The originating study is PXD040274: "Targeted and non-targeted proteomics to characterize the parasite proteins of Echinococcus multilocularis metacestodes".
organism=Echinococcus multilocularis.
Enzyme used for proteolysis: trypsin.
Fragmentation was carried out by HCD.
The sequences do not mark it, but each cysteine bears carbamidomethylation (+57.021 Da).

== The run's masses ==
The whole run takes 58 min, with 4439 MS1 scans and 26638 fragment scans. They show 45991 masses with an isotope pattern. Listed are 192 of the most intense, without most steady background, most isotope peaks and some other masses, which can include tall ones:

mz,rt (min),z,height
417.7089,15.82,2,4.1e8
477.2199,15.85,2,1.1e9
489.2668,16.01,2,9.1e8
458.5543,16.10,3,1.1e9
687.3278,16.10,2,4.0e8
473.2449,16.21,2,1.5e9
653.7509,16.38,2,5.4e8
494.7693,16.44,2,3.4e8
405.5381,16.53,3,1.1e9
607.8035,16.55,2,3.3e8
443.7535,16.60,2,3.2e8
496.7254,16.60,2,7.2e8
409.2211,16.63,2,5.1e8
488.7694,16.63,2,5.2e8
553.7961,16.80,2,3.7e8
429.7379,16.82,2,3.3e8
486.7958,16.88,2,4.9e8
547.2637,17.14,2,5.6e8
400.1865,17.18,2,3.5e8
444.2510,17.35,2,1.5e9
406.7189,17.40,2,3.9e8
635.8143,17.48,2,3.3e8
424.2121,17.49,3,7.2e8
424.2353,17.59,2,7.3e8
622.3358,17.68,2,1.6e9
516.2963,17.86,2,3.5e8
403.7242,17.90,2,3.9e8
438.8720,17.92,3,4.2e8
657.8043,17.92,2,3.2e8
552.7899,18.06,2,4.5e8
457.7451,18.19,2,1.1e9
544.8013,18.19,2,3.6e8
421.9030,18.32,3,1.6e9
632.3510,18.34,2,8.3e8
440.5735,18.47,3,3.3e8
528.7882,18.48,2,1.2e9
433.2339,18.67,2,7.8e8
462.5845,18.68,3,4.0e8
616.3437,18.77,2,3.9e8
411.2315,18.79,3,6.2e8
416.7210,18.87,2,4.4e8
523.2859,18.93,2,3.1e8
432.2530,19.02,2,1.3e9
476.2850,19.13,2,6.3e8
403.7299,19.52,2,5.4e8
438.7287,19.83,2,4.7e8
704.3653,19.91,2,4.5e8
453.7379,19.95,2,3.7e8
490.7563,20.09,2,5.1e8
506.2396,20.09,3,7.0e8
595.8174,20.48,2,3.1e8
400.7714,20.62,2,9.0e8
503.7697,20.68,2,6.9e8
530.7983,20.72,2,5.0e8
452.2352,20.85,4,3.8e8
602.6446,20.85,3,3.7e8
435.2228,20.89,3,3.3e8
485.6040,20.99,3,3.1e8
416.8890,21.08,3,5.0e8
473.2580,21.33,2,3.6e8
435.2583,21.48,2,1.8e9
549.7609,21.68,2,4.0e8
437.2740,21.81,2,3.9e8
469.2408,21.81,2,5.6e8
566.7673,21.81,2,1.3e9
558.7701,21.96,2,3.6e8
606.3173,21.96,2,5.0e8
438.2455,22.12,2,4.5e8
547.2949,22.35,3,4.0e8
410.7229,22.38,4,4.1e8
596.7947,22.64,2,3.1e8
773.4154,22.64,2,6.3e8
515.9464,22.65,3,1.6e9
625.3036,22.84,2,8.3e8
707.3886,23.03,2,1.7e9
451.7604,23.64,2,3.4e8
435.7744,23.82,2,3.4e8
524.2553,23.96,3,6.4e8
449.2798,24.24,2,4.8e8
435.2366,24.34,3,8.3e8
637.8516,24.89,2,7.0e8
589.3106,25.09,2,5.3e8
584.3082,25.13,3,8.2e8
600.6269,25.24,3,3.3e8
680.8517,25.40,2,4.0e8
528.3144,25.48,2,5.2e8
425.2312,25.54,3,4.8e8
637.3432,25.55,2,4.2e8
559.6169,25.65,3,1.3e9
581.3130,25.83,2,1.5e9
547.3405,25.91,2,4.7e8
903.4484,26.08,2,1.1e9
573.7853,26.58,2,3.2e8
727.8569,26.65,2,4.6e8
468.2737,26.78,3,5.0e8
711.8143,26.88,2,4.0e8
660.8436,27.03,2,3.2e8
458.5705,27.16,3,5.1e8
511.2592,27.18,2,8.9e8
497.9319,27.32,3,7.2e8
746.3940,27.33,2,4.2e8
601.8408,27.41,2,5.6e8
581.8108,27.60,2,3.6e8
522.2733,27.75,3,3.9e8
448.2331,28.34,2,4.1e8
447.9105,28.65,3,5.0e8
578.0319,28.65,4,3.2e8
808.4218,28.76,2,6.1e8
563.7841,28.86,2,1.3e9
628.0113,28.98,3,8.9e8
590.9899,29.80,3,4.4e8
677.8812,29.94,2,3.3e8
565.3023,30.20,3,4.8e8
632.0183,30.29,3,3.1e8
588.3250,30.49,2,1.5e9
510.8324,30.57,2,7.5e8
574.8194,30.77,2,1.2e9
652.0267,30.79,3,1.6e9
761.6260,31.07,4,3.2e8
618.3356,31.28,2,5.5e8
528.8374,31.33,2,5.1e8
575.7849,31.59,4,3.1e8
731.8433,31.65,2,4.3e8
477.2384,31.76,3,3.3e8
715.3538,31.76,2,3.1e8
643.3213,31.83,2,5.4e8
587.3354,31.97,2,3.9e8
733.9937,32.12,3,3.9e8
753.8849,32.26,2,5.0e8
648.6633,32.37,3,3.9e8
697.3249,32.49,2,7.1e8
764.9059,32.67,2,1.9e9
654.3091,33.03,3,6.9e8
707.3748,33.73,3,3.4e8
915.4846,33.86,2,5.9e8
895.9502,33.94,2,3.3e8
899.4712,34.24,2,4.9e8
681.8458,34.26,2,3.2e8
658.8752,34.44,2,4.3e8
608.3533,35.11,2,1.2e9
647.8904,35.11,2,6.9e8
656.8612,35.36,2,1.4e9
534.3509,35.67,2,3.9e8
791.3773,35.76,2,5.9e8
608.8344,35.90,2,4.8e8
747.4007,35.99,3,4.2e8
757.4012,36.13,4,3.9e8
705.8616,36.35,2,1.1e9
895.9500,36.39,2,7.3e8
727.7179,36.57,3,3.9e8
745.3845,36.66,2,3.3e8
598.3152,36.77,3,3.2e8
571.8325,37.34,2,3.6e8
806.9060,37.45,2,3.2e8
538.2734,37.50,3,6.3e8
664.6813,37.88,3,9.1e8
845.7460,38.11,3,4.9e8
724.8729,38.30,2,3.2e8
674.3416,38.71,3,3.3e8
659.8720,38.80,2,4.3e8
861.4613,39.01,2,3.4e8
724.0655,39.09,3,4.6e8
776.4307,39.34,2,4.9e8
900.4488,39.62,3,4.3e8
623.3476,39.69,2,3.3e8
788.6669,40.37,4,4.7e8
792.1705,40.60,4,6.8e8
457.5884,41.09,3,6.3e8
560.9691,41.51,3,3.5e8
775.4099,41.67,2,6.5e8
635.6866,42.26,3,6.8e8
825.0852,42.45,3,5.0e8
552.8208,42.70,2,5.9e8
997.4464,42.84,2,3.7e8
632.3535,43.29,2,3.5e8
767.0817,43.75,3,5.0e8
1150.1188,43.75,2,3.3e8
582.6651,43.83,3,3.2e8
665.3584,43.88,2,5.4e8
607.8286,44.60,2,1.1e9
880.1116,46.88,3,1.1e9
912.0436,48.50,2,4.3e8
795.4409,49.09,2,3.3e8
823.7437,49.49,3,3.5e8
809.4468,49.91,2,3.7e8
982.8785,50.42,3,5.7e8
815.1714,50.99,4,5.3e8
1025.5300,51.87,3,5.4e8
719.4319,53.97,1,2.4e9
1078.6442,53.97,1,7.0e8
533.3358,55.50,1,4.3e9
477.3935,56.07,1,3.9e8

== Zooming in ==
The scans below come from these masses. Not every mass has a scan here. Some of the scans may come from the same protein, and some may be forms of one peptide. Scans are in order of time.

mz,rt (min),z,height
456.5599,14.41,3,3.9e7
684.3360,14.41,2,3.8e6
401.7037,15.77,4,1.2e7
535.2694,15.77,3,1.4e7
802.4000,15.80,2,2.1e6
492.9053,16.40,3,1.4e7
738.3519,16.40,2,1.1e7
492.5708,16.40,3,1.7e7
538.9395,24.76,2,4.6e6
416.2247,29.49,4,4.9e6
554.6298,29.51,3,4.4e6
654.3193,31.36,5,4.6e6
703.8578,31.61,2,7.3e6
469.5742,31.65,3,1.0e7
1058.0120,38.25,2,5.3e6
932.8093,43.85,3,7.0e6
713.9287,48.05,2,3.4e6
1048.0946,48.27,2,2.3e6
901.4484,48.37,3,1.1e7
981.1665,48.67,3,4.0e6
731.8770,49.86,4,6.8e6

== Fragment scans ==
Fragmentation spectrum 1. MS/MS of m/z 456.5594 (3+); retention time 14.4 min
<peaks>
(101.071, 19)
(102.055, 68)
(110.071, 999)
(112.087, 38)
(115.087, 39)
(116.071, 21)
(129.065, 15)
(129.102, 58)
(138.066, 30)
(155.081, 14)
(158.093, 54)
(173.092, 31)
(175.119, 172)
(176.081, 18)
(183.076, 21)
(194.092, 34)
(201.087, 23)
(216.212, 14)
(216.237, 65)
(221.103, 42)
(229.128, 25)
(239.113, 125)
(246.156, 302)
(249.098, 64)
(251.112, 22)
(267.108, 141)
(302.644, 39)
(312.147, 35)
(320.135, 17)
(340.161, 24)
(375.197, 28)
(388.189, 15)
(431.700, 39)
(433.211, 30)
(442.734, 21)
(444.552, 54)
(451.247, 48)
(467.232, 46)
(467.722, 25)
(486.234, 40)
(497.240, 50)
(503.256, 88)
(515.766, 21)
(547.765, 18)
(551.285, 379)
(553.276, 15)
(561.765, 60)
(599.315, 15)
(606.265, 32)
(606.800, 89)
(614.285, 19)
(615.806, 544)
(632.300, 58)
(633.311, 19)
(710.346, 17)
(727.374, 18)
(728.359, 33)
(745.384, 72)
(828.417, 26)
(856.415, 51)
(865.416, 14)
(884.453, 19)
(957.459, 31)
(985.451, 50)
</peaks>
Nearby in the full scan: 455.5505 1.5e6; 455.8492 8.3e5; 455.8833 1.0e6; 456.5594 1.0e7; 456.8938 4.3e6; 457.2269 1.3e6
First choice: HEAERLEQEAR (99%)
Annotation: [(110.07, "imm(H)"), (615.81, "y10^2"), (551.29, "y9^2"), (246.16, "y2"), (175.12, "y1"), (267.11, "b2"), (239.11, "a2"), (606.80, "y10-H2O^2"), (503.26, "y4"), (745.38, "y6"), (102.06, "imm(E)"), (249.10, "b2-H2O"), (561.77, "b9^2"), (632.30, "y5"), (158.09, "y1-NH3"), (497.24, "b8^2"), (451.25, "y7^2"), (486.23, "y4-NH3"), (112.09, "imm(R-NH3)"), (312.15, "b5^2"), (728.36, "y6-NH3"), (606.27, "b5-NH3"), (173.09, "int. EA-CO"), (433.21, "b7^2"), (375.20, "y3"), (229.13, "y2-NH3"), (201.09, "int. EA"), (442.73, "y7-NH3^2"), (183.08, "int. EA-H2O"), (515.77, "y8^2"), (614.29, "y5-H2O"), (101.07, "imm(Q)"), (884.45, "y7-NH3"), (727.37, "y6-H2O"), (320.14, "b3-H2O"), (865.42, "b7")]

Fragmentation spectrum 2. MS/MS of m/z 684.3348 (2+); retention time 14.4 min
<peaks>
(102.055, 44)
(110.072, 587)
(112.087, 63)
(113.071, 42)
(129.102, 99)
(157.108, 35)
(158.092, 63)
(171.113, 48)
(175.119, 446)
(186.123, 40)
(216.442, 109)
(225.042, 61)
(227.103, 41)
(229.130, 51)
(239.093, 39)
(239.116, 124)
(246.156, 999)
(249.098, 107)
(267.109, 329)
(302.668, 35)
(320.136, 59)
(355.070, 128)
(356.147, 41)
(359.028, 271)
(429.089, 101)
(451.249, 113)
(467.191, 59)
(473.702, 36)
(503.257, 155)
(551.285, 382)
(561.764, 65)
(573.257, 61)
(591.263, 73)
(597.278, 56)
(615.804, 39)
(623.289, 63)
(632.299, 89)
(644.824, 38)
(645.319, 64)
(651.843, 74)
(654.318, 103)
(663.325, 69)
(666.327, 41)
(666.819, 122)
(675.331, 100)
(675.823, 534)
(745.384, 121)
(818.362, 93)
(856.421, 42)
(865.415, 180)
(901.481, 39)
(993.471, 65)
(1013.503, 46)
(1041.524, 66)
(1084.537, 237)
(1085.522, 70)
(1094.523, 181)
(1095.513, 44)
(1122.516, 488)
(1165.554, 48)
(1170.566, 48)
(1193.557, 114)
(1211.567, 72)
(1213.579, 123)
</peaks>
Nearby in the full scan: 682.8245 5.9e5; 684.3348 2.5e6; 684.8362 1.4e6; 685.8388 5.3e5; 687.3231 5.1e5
The same neutral mass as scan 1, in a different charge state and at about the same time. Recurring here: scan 1's y1, y2, y4, y5, y6, y7^2, y9^2 and y10^2.
First choice: HEAERLEQEAR (99%)
Annotation: [(246.16, "y2"), (110.07, "imm(H)"), (675.82, "prec-NH3^2"), (1122.52, "b9"), (175.12, "y1"), (551.29, "y9^2"), (267.11, "b2"), (1084.54, "y9-NH3"), (1094.52, "a9"), (865.42, "b7"), (503.26, "y4"), (239.12, "a2"), (1213.58, "y10-NH3"), (745.38, "y6"), (1193.56, "b10"), (451.25, "y7^2"), (249.10, "b2-H2O"), (675.33, "prec-H2O^2"), (632.30, "y5"), (561.76, "b9^2"), (993.47, "b8"), (623.29, "b5"), (112.09, "imm(R-NH3)"), (158.09, "y1-NH3"), (320.14, "b3-H2O"), (467.19, "b4"), (597.28, "b10^2"), (229.13, "y2-NH3"), (1165.55, "a10"), (1013.50, "y8-NH3"), (102.06, "imm(E)"), (901.48, "y7"), (615.80, "y10^2"), (157.11, "y1-H2O")]

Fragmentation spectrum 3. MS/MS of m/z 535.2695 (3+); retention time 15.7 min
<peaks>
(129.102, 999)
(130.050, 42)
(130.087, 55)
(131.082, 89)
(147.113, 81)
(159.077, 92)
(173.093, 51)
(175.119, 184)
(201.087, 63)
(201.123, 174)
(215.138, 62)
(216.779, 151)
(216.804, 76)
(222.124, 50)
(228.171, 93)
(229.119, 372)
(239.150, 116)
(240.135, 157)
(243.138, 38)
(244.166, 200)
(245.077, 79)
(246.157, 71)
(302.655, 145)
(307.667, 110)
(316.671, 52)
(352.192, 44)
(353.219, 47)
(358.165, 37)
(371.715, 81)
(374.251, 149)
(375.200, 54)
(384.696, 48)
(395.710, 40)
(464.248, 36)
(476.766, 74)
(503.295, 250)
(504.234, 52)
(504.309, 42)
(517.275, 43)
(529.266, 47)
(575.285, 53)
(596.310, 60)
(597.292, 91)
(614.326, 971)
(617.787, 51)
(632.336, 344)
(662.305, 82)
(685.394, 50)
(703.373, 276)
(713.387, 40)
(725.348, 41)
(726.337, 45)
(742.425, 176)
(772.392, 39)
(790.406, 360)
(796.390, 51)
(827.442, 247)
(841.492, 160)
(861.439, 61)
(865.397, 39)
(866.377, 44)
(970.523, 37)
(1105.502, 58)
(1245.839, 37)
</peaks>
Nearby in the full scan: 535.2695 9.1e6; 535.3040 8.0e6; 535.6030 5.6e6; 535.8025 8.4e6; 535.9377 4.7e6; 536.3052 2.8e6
First choice: QKIEDEASAEEARK (99%)
Annotation: [(129.10, "y1-H2O"), (614.33, "b5"), (790.41, "y7"), (632.34, "y5"), (703.37, "y6"), (503.30, "y4"), (240.14, "b2-NH3"), (374.25, "y3"), (239.15, "b2-H2O"), (307.67, "b5^2"), (159.08, "int. AS"), (597.29, "b5-NH3"), (131.08, "int. AS-CO"), (147.11, "y1"), (245.08, "int. ED"), (201.09, "int. EA"), (861.44, "y8"), (596.31, "b5-H2O"), (1105.50, "y10"), (130.09, "y1-NH3"), (316.67, "y5^2"), (796.39, "b7-H2O"), (173.09, "int. EA-CO"), (617.79, "y11^2"), (353.22, "b3-NH3"), (529.27, "prec-H2O^3"), (726.34, "b6-NH3"), (352.19, "y6^2"), (725.35, "b6-H2O"), (395.71, "y7^2"), (772.39, "y7-H2O")]

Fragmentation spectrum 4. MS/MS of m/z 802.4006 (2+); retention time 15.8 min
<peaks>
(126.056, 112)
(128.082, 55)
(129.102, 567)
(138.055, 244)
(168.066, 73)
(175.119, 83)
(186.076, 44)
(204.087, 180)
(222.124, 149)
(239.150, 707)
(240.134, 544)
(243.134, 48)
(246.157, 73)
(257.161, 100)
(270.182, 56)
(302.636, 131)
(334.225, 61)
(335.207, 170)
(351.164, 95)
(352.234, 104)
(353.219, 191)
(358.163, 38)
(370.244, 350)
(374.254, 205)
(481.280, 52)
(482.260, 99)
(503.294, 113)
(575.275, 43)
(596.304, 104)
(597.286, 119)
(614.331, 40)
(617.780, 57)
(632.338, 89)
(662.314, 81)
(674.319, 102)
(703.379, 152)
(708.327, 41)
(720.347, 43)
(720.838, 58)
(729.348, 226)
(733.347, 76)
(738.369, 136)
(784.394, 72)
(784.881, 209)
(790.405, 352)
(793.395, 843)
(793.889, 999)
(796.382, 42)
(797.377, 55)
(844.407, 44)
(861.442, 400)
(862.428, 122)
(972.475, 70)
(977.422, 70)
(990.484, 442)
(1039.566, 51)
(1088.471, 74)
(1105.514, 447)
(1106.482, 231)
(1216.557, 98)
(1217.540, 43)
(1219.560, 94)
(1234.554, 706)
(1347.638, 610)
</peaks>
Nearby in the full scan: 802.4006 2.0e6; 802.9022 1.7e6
The same neutral mass as scan 3, at another charge and at about the same time. The peaks in common include scan 3's y3, y4, y5, y6, y7, y8, y10 and y11^2.
First choice: QKIEDEASAEEARK (99%)
Annotation: [(793.89, "prec-NH3^2"), (793.40, "prec-H2O^2"), (239.15, "b2-H2O"), (1234.55, "y11"), (1347.64, "y12"), (129.10, "y1-H2O"), (240.13, "b2-NH3"), (1105.51, "y10"), (990.48, "y9"), (861.44, "y8"), (790.41, "y7"), (370.24, "b3"), (729.35, "b13^2"), (374.25, "y3"), (353.22, "b3-NH3"), (703.38, "y6"), (738.37, "y13^2"), (597.29, "b5-NH3"), (503.29, "y4"), (352.23, "b3-H2O"), (596.30, "b5-H2O"), (674.32, "y12^2"), (257.16, "b2"), (482.26, "b4-NH3"), (1216.56, "y11-H2O"), (632.34, "y5"), (720.84, "b13-NH3^2"), (617.78, "y11^2"), (797.38, "b7-NH3"), (481.28, "b4-H2O"), (243.13, "int. IE"), (844.41, "y8-NH3"), (720.35, "b13-H2O^2"), (1217.54, "y11-NH3"), (796.38, "b7-H2O"), (614.33, "y5-H2O"), (358.16, "int. IED")]

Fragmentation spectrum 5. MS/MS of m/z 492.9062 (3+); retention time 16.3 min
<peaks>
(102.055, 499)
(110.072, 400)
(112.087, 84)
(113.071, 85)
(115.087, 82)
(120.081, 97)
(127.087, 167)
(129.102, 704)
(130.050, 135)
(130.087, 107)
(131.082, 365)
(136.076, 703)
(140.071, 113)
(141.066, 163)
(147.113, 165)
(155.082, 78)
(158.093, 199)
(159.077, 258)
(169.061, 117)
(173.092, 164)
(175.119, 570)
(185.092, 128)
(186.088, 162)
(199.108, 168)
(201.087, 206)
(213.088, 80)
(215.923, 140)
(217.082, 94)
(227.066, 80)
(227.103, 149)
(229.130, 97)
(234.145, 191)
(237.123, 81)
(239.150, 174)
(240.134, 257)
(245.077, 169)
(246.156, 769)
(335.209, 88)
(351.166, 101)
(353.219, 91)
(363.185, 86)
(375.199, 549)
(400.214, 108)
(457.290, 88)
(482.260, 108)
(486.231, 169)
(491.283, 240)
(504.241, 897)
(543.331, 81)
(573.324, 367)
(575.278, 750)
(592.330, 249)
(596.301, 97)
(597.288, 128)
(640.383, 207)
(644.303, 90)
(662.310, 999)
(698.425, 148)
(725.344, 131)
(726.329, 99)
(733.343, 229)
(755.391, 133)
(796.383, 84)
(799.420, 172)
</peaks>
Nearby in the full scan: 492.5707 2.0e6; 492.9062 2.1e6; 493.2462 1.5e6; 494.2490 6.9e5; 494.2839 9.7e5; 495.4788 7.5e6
First choice: QKIEDEASAEEAR at M+1 (99%)
Annotation: [(662.31, "y6"), (504.24, "y4"), (246.16, "y2"), (575.28, "y5"), (175.12, "y1"), (375.20, "y3"), (102.06, "imm(E)"), (131.08, "int. AS-CO"), (159.08, "int. AS"), (240.13, "b2-NH3"), (733.34, "y7"), (201.09, "int. EA"), (158.09, "y1-NH3"), (239.15, "b2-H2O"), (245.08, "int. ED"), (486.23, "y4-H2O"), (173.09, "int. EA-CO"), (141.07, "int. AS-H2O"), (725.34, "b6-H2O"), (597.29, "b5-NH3"), (482.26, "b4-NH3"), (726.33, "b6-NH3"), (596.30, "b5-H2O"), (229.13, "y2-NH3"), (217.08, "int. ED-CO"), (353.22, "b3-NH3"), (644.30, "y6-H2O"), (112.09, "imm(R-NH3)"), (796.38, "b7-H2O"), (227.07, "int. ED-H2O")]

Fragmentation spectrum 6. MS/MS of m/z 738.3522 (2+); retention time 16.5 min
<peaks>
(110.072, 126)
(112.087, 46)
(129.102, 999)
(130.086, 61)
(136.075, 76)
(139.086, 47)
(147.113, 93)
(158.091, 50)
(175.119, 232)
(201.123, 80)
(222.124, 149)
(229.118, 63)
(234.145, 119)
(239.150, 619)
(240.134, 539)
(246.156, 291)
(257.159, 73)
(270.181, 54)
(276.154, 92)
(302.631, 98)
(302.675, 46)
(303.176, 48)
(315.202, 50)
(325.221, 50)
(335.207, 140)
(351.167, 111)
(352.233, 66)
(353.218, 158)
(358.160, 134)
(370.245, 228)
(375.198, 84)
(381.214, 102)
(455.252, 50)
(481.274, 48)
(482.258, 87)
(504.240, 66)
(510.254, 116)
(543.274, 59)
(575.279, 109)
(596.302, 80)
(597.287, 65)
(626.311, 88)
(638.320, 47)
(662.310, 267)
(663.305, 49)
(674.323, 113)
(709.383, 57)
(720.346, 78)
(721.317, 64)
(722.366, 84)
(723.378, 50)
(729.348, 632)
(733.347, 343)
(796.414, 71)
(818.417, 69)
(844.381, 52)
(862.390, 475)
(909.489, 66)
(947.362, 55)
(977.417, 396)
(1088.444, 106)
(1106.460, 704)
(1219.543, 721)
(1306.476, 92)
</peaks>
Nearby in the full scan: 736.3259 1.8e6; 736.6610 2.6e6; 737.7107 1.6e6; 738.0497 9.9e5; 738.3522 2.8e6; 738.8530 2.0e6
Compared with scan 4, the neutral mass is about 128.10 Da lighter. Shared peaks include that scan's b2 and b3. Moved by the same mass: that scan's y3 to 246.16 (y2 here), y4 to 375.20 (y3 here), y5 to 504.24 (y4 here), y6 to 575.28 (y5 here), y7 to 662.31 (y6 here).
First choice: QKIEDEASAEEAR (99%)
Annotation: [(1219.54, "y11"), (1106.46, "y10"), (729.35, "prec-H2O^2"), (239.15, "b2-H2O"), (240.13, "b2-NH3"), (862.39, "y8"), (977.42, "y9"), (733.35, "y7"), (246.16, "y2"), (662.31, "y6"), (175.12, "y1"), (370.25, "b3"), (353.22, "b3-NH3"), (358.16, "int. IED"), (674.32, "y12^2"), (575.28, "y5"), (1088.44, "y10-H2O"), (482.26, "b4-NH3"), (375.20, "y3"), (596.30, "b5-H2O"), (257.16, "b2"), (352.23, "b3-H2O"), (504.24, "y4"), (597.29, "b5-NH3"), (844.38, "y8-H2O"), (158.09, "y1-NH3"), (481.27, "b4-H2O"), (112.09, "imm(R-NH3)")]

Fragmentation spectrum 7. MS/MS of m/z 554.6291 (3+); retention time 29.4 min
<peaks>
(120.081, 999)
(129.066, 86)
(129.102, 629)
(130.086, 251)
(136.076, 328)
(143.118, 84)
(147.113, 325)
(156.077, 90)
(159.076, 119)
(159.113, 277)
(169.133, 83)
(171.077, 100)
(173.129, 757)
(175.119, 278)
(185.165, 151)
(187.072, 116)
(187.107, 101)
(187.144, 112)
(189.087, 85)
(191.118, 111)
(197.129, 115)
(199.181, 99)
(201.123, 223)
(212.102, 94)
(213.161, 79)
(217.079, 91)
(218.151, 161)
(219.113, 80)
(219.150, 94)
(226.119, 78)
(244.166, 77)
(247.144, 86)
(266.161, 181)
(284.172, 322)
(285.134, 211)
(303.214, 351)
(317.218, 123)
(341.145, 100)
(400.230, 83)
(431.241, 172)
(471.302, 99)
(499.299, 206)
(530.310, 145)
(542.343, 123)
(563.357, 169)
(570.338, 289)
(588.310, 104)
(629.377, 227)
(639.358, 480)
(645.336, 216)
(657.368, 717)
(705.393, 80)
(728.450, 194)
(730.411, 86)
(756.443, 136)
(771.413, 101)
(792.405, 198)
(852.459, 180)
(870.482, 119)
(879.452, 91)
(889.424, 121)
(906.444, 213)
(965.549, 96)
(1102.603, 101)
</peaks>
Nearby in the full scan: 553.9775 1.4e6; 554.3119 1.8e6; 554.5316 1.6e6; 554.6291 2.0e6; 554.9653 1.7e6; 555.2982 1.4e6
First choice: VRGSVASVNFDVFHK (99%)
Annotation: [(120.08, "b2-NH3^2"), (657.37, "b7"), (129.10, "y1-H2O"), (639.36, "b7-H2O"), (147.11, "y1"), (284.17, "y2"), (570.34, "b6"), (159.11, "int. SV-CO"), (130.09, "y1-NH3"), (629.38, "a7"), (645.34, "y5"), (906.44, "y7"), (285.13, "int. FH"), (499.30, "b5"), (792.41, "y6"), (266.16, "y2-H2O"), (431.24, "y3"), (530.31, "y4"), (756.44, "b8"), (542.34, "a6"), (889.42, "y7-NH3"), (159.08, "int. AS"), (870.48, "b9"), (187.11, "int. SV"), (471.30, "a5"), (219.15, "int. VF-CO"), (247.14, "int. VF"), (400.23, "b4")]
Looks chimeric with: TVTDGEAPNEVHIFSLSDKR, charge 4, m/z 554.53; its peaks: y1 175.12, b2 201.12, y2 303.21, y6 705.39, y7 852.46, y8 965.55, y9 1102.60

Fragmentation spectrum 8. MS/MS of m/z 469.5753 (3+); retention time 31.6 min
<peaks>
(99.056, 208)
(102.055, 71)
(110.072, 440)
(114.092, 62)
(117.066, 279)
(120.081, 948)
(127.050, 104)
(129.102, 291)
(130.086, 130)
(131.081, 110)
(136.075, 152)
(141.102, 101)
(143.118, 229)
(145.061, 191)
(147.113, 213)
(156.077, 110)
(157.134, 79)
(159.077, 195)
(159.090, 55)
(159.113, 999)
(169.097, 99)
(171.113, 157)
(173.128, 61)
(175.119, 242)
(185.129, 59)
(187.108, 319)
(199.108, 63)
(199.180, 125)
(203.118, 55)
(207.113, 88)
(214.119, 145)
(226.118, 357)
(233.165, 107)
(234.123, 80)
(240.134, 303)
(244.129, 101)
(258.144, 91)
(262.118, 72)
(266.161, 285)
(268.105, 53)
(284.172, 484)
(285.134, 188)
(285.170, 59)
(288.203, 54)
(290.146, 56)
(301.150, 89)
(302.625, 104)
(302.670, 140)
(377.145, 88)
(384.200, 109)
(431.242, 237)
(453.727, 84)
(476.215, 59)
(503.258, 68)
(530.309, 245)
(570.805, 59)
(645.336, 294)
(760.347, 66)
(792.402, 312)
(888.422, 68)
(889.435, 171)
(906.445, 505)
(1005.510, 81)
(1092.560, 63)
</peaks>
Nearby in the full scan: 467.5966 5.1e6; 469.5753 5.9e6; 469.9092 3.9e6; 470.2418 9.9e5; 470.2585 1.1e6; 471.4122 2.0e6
Against scan 7, this peptide measures about 255.16 Da lighter. The peaks in common include scan 7's y1, y2, y3, y4, y5, y6 and y7.
First choice: GSVASVNFDVFHK (99%)
Annotation: [(159.11, "int. SV-CO"), (120.08, "imm(F)"), (906.45, "y7"), (284.17, "y2"), (110.07, "imm(H)"), (226.12, "b3-H2O"), (187.11, "int. SV"), (792.40, "y6"), (240.13, "int. SVA-H2O"), (645.34, "y5"), (129.10, "y1-H2O"), (266.16, "y2-H2O"), (117.07, "a2"), (530.31, "y4"), (431.24, "y3"), (143.12, "int. VA-CO"), (147.11, "y1"), (159.08, "int. AS"), (145.06, "b2"), (285.13, "int. FH"), (171.11, "int. VA"), (214.12, "int. VN"), (130.09, "y1-NH3"), (131.08, "int. AS-CO"), (384.20, "int. VFH"), (127.05, "b2-H2O"), (244.13, "b3"), (169.10, "int. SV-H2O"), (258.14, "int. SVA"), (301.15, "int. SVN"), (377.15, "int. NFD"), (453.73, "y7^2"), (1005.51, "y8"), (234.12, "int. NF-CO"), (262.12, "int. NF"), (503.26, "y8^2"), (476.22, "int. VNFD")]

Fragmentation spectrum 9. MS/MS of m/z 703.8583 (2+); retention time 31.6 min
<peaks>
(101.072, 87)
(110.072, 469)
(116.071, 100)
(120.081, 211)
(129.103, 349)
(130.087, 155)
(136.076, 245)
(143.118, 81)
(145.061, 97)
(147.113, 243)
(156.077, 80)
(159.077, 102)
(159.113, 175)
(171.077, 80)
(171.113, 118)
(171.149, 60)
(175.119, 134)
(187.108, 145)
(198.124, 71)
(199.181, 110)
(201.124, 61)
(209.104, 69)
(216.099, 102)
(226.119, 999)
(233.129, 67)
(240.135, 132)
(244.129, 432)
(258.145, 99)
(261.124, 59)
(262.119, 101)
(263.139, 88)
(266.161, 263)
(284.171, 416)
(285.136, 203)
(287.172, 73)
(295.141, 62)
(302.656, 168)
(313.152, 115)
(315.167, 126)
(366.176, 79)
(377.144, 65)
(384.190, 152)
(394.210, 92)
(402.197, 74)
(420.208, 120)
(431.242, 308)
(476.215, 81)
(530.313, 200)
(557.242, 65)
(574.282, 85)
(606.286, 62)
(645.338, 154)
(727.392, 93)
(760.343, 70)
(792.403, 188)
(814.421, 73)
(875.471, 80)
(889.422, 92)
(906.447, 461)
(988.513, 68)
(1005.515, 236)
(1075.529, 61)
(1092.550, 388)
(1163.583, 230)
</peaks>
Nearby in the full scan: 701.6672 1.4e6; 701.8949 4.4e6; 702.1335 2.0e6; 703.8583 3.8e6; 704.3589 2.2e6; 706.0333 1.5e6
The same neutral mass as scan 8, in a different charge state and at about the same time. The peaks in common include that scan's y1, y2, y3, y4, y5, y6, y7 and y8.
First choice: GSVASVNFDVFHK (99%)
Annotation: [(226.12, "b3-H2O"), (110.07, "imm(H)"), (906.45, "y7"), (244.13, "b3"), (284.17, "y2"), (1092.55, "y9"), (129.10, "y1-H2O"), (431.24, "y3"), (266.16, "y2-H2O"), (147.11, "y1"), (1005.52, "y8"), (1163.58, "y10"), (120.08, "imm(F)"), (285.14, "int. FH"), (530.31, "y4"), (792.40, "y6"), (159.11, "int. SV-CO"), (130.09, "y1-NH3"), (645.34, "y5"), (384.19, "b5-H2O"), (187.11, "int. SV"), (240.14, "int. SVA-H2O"), (315.17, "b4"), (171.11, "int. VA"), (159.08, "int. AS"), (262.12, "int. NF"), (258.15, "int. SVA"), (145.06, "b2"), (889.42, "y7-NH3"), (476.22, "int. VNFD"), (143.12, "int. VA-CO"), (402.20, "b5"), (287.17, "a4"), (377.14, "int. NFD"), (1075.53, "y9-NH3")]

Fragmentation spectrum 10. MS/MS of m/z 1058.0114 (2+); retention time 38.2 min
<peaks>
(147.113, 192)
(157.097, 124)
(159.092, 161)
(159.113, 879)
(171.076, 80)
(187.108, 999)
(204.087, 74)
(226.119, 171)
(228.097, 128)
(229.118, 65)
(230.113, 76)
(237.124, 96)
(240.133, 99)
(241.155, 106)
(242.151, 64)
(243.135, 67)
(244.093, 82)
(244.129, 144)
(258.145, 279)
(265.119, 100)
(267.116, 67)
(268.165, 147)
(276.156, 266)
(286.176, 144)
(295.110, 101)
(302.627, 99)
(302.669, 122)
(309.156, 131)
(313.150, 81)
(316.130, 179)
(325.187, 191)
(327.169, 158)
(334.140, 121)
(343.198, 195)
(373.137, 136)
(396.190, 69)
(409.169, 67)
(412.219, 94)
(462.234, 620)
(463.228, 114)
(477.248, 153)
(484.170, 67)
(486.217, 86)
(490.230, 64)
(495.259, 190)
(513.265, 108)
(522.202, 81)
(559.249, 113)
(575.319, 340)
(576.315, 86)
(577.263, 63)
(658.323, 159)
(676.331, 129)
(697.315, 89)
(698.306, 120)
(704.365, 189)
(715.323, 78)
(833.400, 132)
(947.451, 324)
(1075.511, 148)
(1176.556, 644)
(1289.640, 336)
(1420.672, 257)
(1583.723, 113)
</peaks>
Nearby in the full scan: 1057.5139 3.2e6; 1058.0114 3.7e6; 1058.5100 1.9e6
First choice: SVVGSTYMLTQNEELWEK at M+1 (99%)
Annotation: [(187.11, "b2"), (159.11, "a2"), (1176.56, "y9"), (462.23, "y3"), (575.32, "y4"), (1289.64, "y10"), (947.45, "y7"), (258.15, "y2-H2O"), (276.16, "y2"), (1420.67, "y11"), (343.20, "b4"), (147.11, "y1"), (325.19, "b4-H2O"), (704.37, "y5"), (316.13, "int. WE"), (226.12, "int. VGS-H2O"), (159.09, "imm(W)"), (1075.51, "y8"), (268.17, "b3-H2O"), (244.13, "int. VGS"), (286.18, "b3"), (373.14, "int. NEE"), (833.40, "y6"), (676.33, "b7-H2O"), (157.10, "int. VG"), (513.27, "b6-H2O"), (295.11, "int. YM"), (265.12, "int. TY"), (237.12, "int. TY-CO"), (412.22, "b5-H2O"), (486.22, "int. NEEL"), (244.09, "int. NE"), (230.11, "int. TQ"), (243.14, "int. EL"), (409.17, "int. GSTY"), (267.12, "int. YM-CO")]

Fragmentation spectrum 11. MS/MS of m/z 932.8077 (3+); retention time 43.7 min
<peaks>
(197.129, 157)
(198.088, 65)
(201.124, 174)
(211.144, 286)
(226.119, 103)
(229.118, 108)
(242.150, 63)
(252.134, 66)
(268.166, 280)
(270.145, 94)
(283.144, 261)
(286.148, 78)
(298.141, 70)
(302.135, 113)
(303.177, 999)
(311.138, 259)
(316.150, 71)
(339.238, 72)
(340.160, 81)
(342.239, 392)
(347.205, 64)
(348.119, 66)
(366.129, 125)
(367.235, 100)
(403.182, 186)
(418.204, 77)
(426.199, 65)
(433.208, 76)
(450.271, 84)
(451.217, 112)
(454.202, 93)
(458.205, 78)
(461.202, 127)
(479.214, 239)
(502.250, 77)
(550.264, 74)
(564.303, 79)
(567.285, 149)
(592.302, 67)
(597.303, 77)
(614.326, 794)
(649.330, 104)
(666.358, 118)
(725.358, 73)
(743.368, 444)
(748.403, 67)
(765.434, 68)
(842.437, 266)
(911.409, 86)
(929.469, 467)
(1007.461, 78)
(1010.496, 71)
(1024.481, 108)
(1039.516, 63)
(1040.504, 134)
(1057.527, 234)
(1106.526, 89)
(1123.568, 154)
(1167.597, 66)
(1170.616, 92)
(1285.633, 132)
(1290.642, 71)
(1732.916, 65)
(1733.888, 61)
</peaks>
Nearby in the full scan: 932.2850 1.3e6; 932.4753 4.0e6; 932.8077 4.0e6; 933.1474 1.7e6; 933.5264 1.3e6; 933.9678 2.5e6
First choice: YFFPQNNLVVTSVDIQSVEPVDQR at M+2 (99%)
Annotation: [(303.18, "y2"), (614.33, "y5"), (929.47, "y8"), (743.37, "y6"), (842.44, "y7"), (283.14, "a2"), (311.14, "b2"), (1057.53, "y9"), (403.18, "int. TSVD"), (201.12, "int. VT"), (197.13, "int. PV"), (567.29, "int. PQNNL"), (1040.50, "y9-NH3"), (1285.63, "y11"), (666.36, "int. PQNNLV"), (302.14, "int. SVD"), (1024.48, "b8"), (229.12, "int. DI"), (226.12, "int. PQ"), (454.20, "int. PQNN"), (1170.62, "y10"), (1106.53, "b9-NH3"), (911.41, "b7"), (340.16, "int. PQN"), (1007.46, "b8-NH3"), (286.15, "y2-NH3"), (458.21, "b3"), (418.20, "y3"), (597.30, "y5-NH3"), (725.36, "y6-H2O"), (316.15, "int. SVE"), (298.14, "int. SVE-H2O"), (1039.52, "y9-H2O"), (242.15, "int. IQ")]

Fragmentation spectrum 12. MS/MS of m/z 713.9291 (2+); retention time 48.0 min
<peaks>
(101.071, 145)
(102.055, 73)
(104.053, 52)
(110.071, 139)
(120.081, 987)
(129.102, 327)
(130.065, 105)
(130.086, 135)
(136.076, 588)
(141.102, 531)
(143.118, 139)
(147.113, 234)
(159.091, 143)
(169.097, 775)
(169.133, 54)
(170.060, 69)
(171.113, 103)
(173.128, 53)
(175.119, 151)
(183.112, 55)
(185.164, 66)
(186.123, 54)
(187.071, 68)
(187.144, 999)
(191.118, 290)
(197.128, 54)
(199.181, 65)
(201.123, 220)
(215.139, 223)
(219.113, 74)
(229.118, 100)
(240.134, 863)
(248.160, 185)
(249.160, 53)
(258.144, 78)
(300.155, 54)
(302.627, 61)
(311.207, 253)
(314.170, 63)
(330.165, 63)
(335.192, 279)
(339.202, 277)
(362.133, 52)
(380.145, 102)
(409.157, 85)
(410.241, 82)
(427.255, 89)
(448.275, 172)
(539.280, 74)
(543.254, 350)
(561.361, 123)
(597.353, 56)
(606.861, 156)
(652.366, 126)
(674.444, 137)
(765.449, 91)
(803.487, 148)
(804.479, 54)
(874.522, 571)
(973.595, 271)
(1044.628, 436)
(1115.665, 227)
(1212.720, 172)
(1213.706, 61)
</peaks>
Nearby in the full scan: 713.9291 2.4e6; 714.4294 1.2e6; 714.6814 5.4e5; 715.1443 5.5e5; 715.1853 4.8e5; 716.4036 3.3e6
First choice: TLPAAVAELLLSTK (99%)
Annotation: [(187.14, "a2"), (240.13, "int. PAA"), (874.52, "y8"), (1044.63, "y10"), (129.10, "y1-H2O"), (335.19, "y3"), (339.20, "int. PAAV"), (973.60, "y9"), (147.11, "y1"), (1115.67, "y11"), (215.14, "b2"), (248.16, "y2"), (1212.72, "y12"), (448.28, "y4"), (606.86, "y12^2"), (803.49, "y7"), (674.44, "y6"), (130.09, "y1-NH3"), (561.36, "y5"), (427.26, "int. AELL"), (410.24, "int. PAAVA"), (539.28, "int. PAAVAE"), (102.06, "imm(E)"), (314.17, "int. AEL"), (300.16, "int. VAE"), (197.13, "b2-H2O")]

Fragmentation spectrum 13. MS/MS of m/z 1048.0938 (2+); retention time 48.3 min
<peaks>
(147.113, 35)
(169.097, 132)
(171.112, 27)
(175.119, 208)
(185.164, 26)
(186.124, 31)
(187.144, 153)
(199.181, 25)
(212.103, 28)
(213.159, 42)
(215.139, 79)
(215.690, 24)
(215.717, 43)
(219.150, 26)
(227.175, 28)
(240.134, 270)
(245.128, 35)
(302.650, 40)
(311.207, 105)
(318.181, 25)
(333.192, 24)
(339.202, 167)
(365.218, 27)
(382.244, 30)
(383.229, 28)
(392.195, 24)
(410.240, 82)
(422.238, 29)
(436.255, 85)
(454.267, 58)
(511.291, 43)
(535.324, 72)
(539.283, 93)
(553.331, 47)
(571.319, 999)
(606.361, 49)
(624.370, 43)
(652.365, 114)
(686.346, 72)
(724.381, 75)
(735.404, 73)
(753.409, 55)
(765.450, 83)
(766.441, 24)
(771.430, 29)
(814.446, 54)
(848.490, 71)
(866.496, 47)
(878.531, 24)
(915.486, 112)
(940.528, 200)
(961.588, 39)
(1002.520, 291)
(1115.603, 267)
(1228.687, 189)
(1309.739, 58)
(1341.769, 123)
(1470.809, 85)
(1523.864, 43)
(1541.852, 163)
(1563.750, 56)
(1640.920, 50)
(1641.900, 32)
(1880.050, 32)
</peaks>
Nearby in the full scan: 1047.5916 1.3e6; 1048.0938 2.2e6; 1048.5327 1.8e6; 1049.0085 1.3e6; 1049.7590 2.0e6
First choice: TLPAAVAELLLSTKDPLADR at M+1 (99%)
Annotation: [(571.32, "y5"), (1002.52, "y9"), (240.13, "int. PAA"), (1115.60, "y10"), (175.12, "y1"), (940.53, "y18^2"), (1228.69, "y11"), (339.20, "int. PAAV"), (1541.85, "y14"), (187.14, "a2"), (169.10, "int. PA"), (1341.77, "y12"), (915.49, "y8"), (539.28, "int. PAAVAE"), (436.26, "b5-H2O"), (1470.81, "y13"), (410.24, "int. PAAVA"), (215.14, "b2"), (735.40, "b8-H2O"), (535.32, "b6-H2O"), (686.35, "y6"), (848.49, "b9-H2O"), (454.27, "b5"), (753.41, "b8"), (814.45, "y7"), (1640.92, "y15"), (606.36, "b7-H2O"), (553.33, "b6"), (866.50, "b9"), (624.37, "b7"), (1523.86, "b15"), (1880.05, "y18"), (771.43, "y14^2"), (383.23, "b4"), (227.18, "int. LL"), (365.22, "b4-H2O"), (171.11, "int. AV"), (199.18, "int. LL-CO")]

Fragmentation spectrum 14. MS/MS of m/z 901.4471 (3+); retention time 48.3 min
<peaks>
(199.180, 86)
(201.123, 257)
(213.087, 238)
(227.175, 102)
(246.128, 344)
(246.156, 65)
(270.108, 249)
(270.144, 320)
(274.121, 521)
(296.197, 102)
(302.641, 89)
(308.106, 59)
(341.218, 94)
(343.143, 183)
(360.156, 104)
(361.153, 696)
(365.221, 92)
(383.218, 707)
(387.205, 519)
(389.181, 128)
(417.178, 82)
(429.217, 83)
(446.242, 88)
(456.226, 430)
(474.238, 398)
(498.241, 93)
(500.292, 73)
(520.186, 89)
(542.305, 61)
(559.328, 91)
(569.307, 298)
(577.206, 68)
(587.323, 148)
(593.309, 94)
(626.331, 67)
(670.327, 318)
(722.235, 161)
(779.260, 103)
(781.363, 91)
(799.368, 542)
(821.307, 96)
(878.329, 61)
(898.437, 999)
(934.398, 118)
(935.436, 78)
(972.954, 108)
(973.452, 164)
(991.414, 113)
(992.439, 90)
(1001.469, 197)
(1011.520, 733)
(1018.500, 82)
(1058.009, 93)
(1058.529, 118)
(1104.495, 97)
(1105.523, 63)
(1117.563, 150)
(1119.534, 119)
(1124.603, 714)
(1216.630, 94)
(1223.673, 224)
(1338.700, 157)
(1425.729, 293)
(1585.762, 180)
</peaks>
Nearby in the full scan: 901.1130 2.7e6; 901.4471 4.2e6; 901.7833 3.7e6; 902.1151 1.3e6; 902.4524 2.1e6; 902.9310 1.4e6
First choice: SICLLLGPDFCSDVLIVETADHAR at M+1 (99%)
Annotation: [(898.44, "y8"), (1011.52, "y9"), (1124.60, "y10"), (383.22, "y3"), (361.15, "b3"), (799.37, "y7"), (274.12, "int. IC"), (387.21, "int. ICL"), (456.23, "b4-H2O"), (474.24, "b4"), (246.13, "int. IC-CO"), (670.33, "y6"), (569.31, "b5-H2O"), (1425.73, "y13"), (201.12, "b2"), (270.11, "int. GPD"), (213.09, "int. PD"), (1223.67, "y11"), (1001.47, "y18^2"), (343.14, "b3-H2O"), (1585.76, "y14"), (973.45, "y17^2 iso1"), (1338.70, "y12"), (587.32, "b5"), (972.95, "y17^2"), (360.16, "int. PDF"), (227.18, "int. LL"), (1058.01, "y19^2"), (498.24, "y4"), (559.33, "a5"), (781.36, "y7-H2O"), (520.19, "int. PDFC"), (446.24, "a4"), (199.18, "int. LL-CO"), (417.18, "int. GPDF"), (500.29, "int. ICLL"), (246.16, "y2"), (308.11, "int. FC")]

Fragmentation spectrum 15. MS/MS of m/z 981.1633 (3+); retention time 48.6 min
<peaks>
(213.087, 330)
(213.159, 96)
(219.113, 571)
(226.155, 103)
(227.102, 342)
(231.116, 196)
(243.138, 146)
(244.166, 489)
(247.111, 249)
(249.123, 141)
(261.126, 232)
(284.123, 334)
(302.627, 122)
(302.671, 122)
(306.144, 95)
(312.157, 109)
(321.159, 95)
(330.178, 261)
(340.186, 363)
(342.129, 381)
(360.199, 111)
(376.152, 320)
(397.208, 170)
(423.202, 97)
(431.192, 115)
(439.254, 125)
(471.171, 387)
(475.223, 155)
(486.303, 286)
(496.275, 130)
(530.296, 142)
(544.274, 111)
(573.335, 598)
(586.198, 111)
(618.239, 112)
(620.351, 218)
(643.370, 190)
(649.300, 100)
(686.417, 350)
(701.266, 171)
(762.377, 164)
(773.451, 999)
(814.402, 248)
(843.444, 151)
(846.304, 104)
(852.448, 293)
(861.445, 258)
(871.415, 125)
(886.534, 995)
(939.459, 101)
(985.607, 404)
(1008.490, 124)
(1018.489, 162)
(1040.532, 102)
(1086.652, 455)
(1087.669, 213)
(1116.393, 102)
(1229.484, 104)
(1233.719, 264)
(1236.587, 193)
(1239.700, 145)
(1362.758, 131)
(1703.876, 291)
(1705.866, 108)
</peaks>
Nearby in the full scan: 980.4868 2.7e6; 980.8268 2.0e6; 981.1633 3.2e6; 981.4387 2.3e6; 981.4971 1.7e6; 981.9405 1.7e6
First choice: FAFGPELVM[Oxidation]LDPDEEFTVLSLSGGKPK at M+2 (99%)
Annotation: [(773.45, "y8"), (886.53, "y9"), (573.34, "y6"), (219.11, "b2"), (244.17, "y2"), (1086.65, "y11"), (985.61, "y10"), (471.17, "int. PDEE"), (342.13, "int. PDE"), (340.19, "int. PEL"), (686.42, "y7"), (227.10, "int. PE"), (284.12, "int. GPE"), (213.09, "int. DP"), (376.15, "int. M[Oxidation]LD"), (852.45, "y16^2"), (1703.88, "y16"), (486.30, "y5"), (1233.72, "y12"), (330.18, "int. SGGK"), (861.45, "b8"), (247.11, "int. VM[Oxidation]"), (261.13, "int. M[Oxidation]L"), (1236.59, "b11"), (397.21, "int. GPEL"), (762.38, "b7"), (475.22, "int. VM[Oxidation]LD"), (843.44, "b8-H2O"), (249.12, "int. FT"), (1362.76, "y13"), (439.25, "int. PELV"), (1008.49, "b9"), (431.19, "int. FGPE"), (618.24, "int. PDEEF"), (226.16, "y2-H2O"), (649.30, "b6"), (423.20, "b4"), (213.16, "int. LV")]

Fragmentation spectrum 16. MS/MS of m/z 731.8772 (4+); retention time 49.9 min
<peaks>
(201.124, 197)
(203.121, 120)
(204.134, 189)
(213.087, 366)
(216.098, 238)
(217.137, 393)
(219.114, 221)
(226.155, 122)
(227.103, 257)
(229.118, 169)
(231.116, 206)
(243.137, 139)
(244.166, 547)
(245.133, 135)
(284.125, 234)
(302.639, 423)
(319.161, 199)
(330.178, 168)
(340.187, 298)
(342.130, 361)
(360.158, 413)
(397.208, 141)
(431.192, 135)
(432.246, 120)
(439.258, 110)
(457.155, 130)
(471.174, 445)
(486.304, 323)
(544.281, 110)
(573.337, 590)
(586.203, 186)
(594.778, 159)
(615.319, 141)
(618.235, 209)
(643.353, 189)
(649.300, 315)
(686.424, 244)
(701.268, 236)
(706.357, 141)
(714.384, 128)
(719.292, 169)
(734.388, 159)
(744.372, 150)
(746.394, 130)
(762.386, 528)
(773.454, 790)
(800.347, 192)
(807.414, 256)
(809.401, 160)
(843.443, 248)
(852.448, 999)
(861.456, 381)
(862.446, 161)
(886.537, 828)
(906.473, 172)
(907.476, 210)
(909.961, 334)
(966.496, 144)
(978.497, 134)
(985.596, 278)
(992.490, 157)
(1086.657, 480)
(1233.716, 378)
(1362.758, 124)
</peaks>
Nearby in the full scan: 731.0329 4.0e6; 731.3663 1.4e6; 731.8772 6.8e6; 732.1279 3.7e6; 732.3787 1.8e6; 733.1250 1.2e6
First choice: FAFGPELVMLDPDEEFTVLSLSGGKPK at M+1 (99%)
Annotation: [(852.45, "y16^2"), (886.54, "y9"), (773.45, "y8"), (573.34, "y6"), (244.17, "y2"), (762.39, "b7"), (1086.66, "y11"), (471.17, "int. PDEE"), (360.16, "int. MLD"), (217.14, "int. ML-CO"), (861.46, "b8"), (1233.72, "y12"), (213.09, "int. DP"), (342.13, "int. PDE"), (909.96, "y17^2"), (486.30, "y5"), (649.30, "b6"), (340.19, "int. PEL"), (985.60, "y10"), (227.10, "int. PE"), (843.44, "b8-H2O"), (686.42, "y7"), (284.13, "int. GPE"), (219.11, "b2"), (231.12, "int. VM"), (201.12, "int. TV"), (229.12, "int. LD"), (719.29, "int. PDEEFT"), (330.18, "int. SGGK"), (734.39, "a7"), (992.49, "b9"), (744.37, "b7-H2O"), (966.50, "y18^2"), (397.21, "int. GPEL"), (245.13, "int. ML"), (431.19, "int. FGPE"), (457.16, "int. DPDE"), (1362.76, "y13"), (226.16, "y2-H2O"), (203.12, "int. VM-CO"), (439.26, "int. PELV")]

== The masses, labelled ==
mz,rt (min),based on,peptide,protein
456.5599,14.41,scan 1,HEAERLEQEAR,Major vault protein (M5A7J4)
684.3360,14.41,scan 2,HEAERLEQEAR,Major vault protein (M5A7J4)
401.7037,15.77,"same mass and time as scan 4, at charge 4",QKIEDEASAEEARK,Major vault protein (M5A7J4)
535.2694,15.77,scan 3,QKIEDEASAEEARK,Major vault protein (M5A7J4)
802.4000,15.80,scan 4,QKIEDEASAEEARK,Major vault protein (M5A7J4)
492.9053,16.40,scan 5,QKIEDEASAEEAR at M+1,Major vault protein (M5A7J4)
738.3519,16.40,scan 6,QKIEDEASAEEAR,Major vault protein (M5A7J4)
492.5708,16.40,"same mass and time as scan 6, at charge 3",QKIEDEASAEEAR,Major vault protein (M5A7J4)
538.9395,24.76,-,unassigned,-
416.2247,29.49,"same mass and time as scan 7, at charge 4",VRGSVASVNFDVFHK,Major vault protein (M5A7J4)
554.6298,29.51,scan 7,VRGSVASVNFDVFHK,Major vault protein (M5A7J4)
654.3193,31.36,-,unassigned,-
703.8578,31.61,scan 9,GSVASVNFDVFHK,Major vault protein (M5A7J4)
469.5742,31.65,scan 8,GSVASVNFDVFHK,Major vault protein (M5A7J4)
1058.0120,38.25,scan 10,SVVGSTYMLTQNEELWEK at M+1,Major vault protein (M5A7J4)
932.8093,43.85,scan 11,YFFPQNNLVVTSVDIQSVEPVDQR at M+2,Major vault protein (M5A7J4)
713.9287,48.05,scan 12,TLPAAVAELLLSTK,Major vault protein (M5A7J4)
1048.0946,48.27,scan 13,TLPAAVAELLLSTKDPLADR at M+1,Major vault protein (M5A7J4)
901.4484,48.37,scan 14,SICLLLGPDFCSDVLIVETADHAR at M+1,Major vault protein (M5A7J4)
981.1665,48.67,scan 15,FAFGPELVM[Oxidation]LDPDEEFTVLSLSGGKPK at M+2,Major vault protein (M5A7J4)
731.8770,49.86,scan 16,FAFGPELVMLDPDEEFTVLSLSGGKPK at M+1,Major vault protein (M5A7J4)

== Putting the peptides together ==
- Scans 1, 2, 3, 4, 5, 6, 7, 8, 9, 10, 11, 12, 13, 14, 15 and 16: 11 peptides of Major vault protein (EmuJ_000142500, M5A7J4). These scans cover residues 399-436, 487-513, 520-543, 586-600, 623-646, 672-682 and 688-701 of its 869 residues.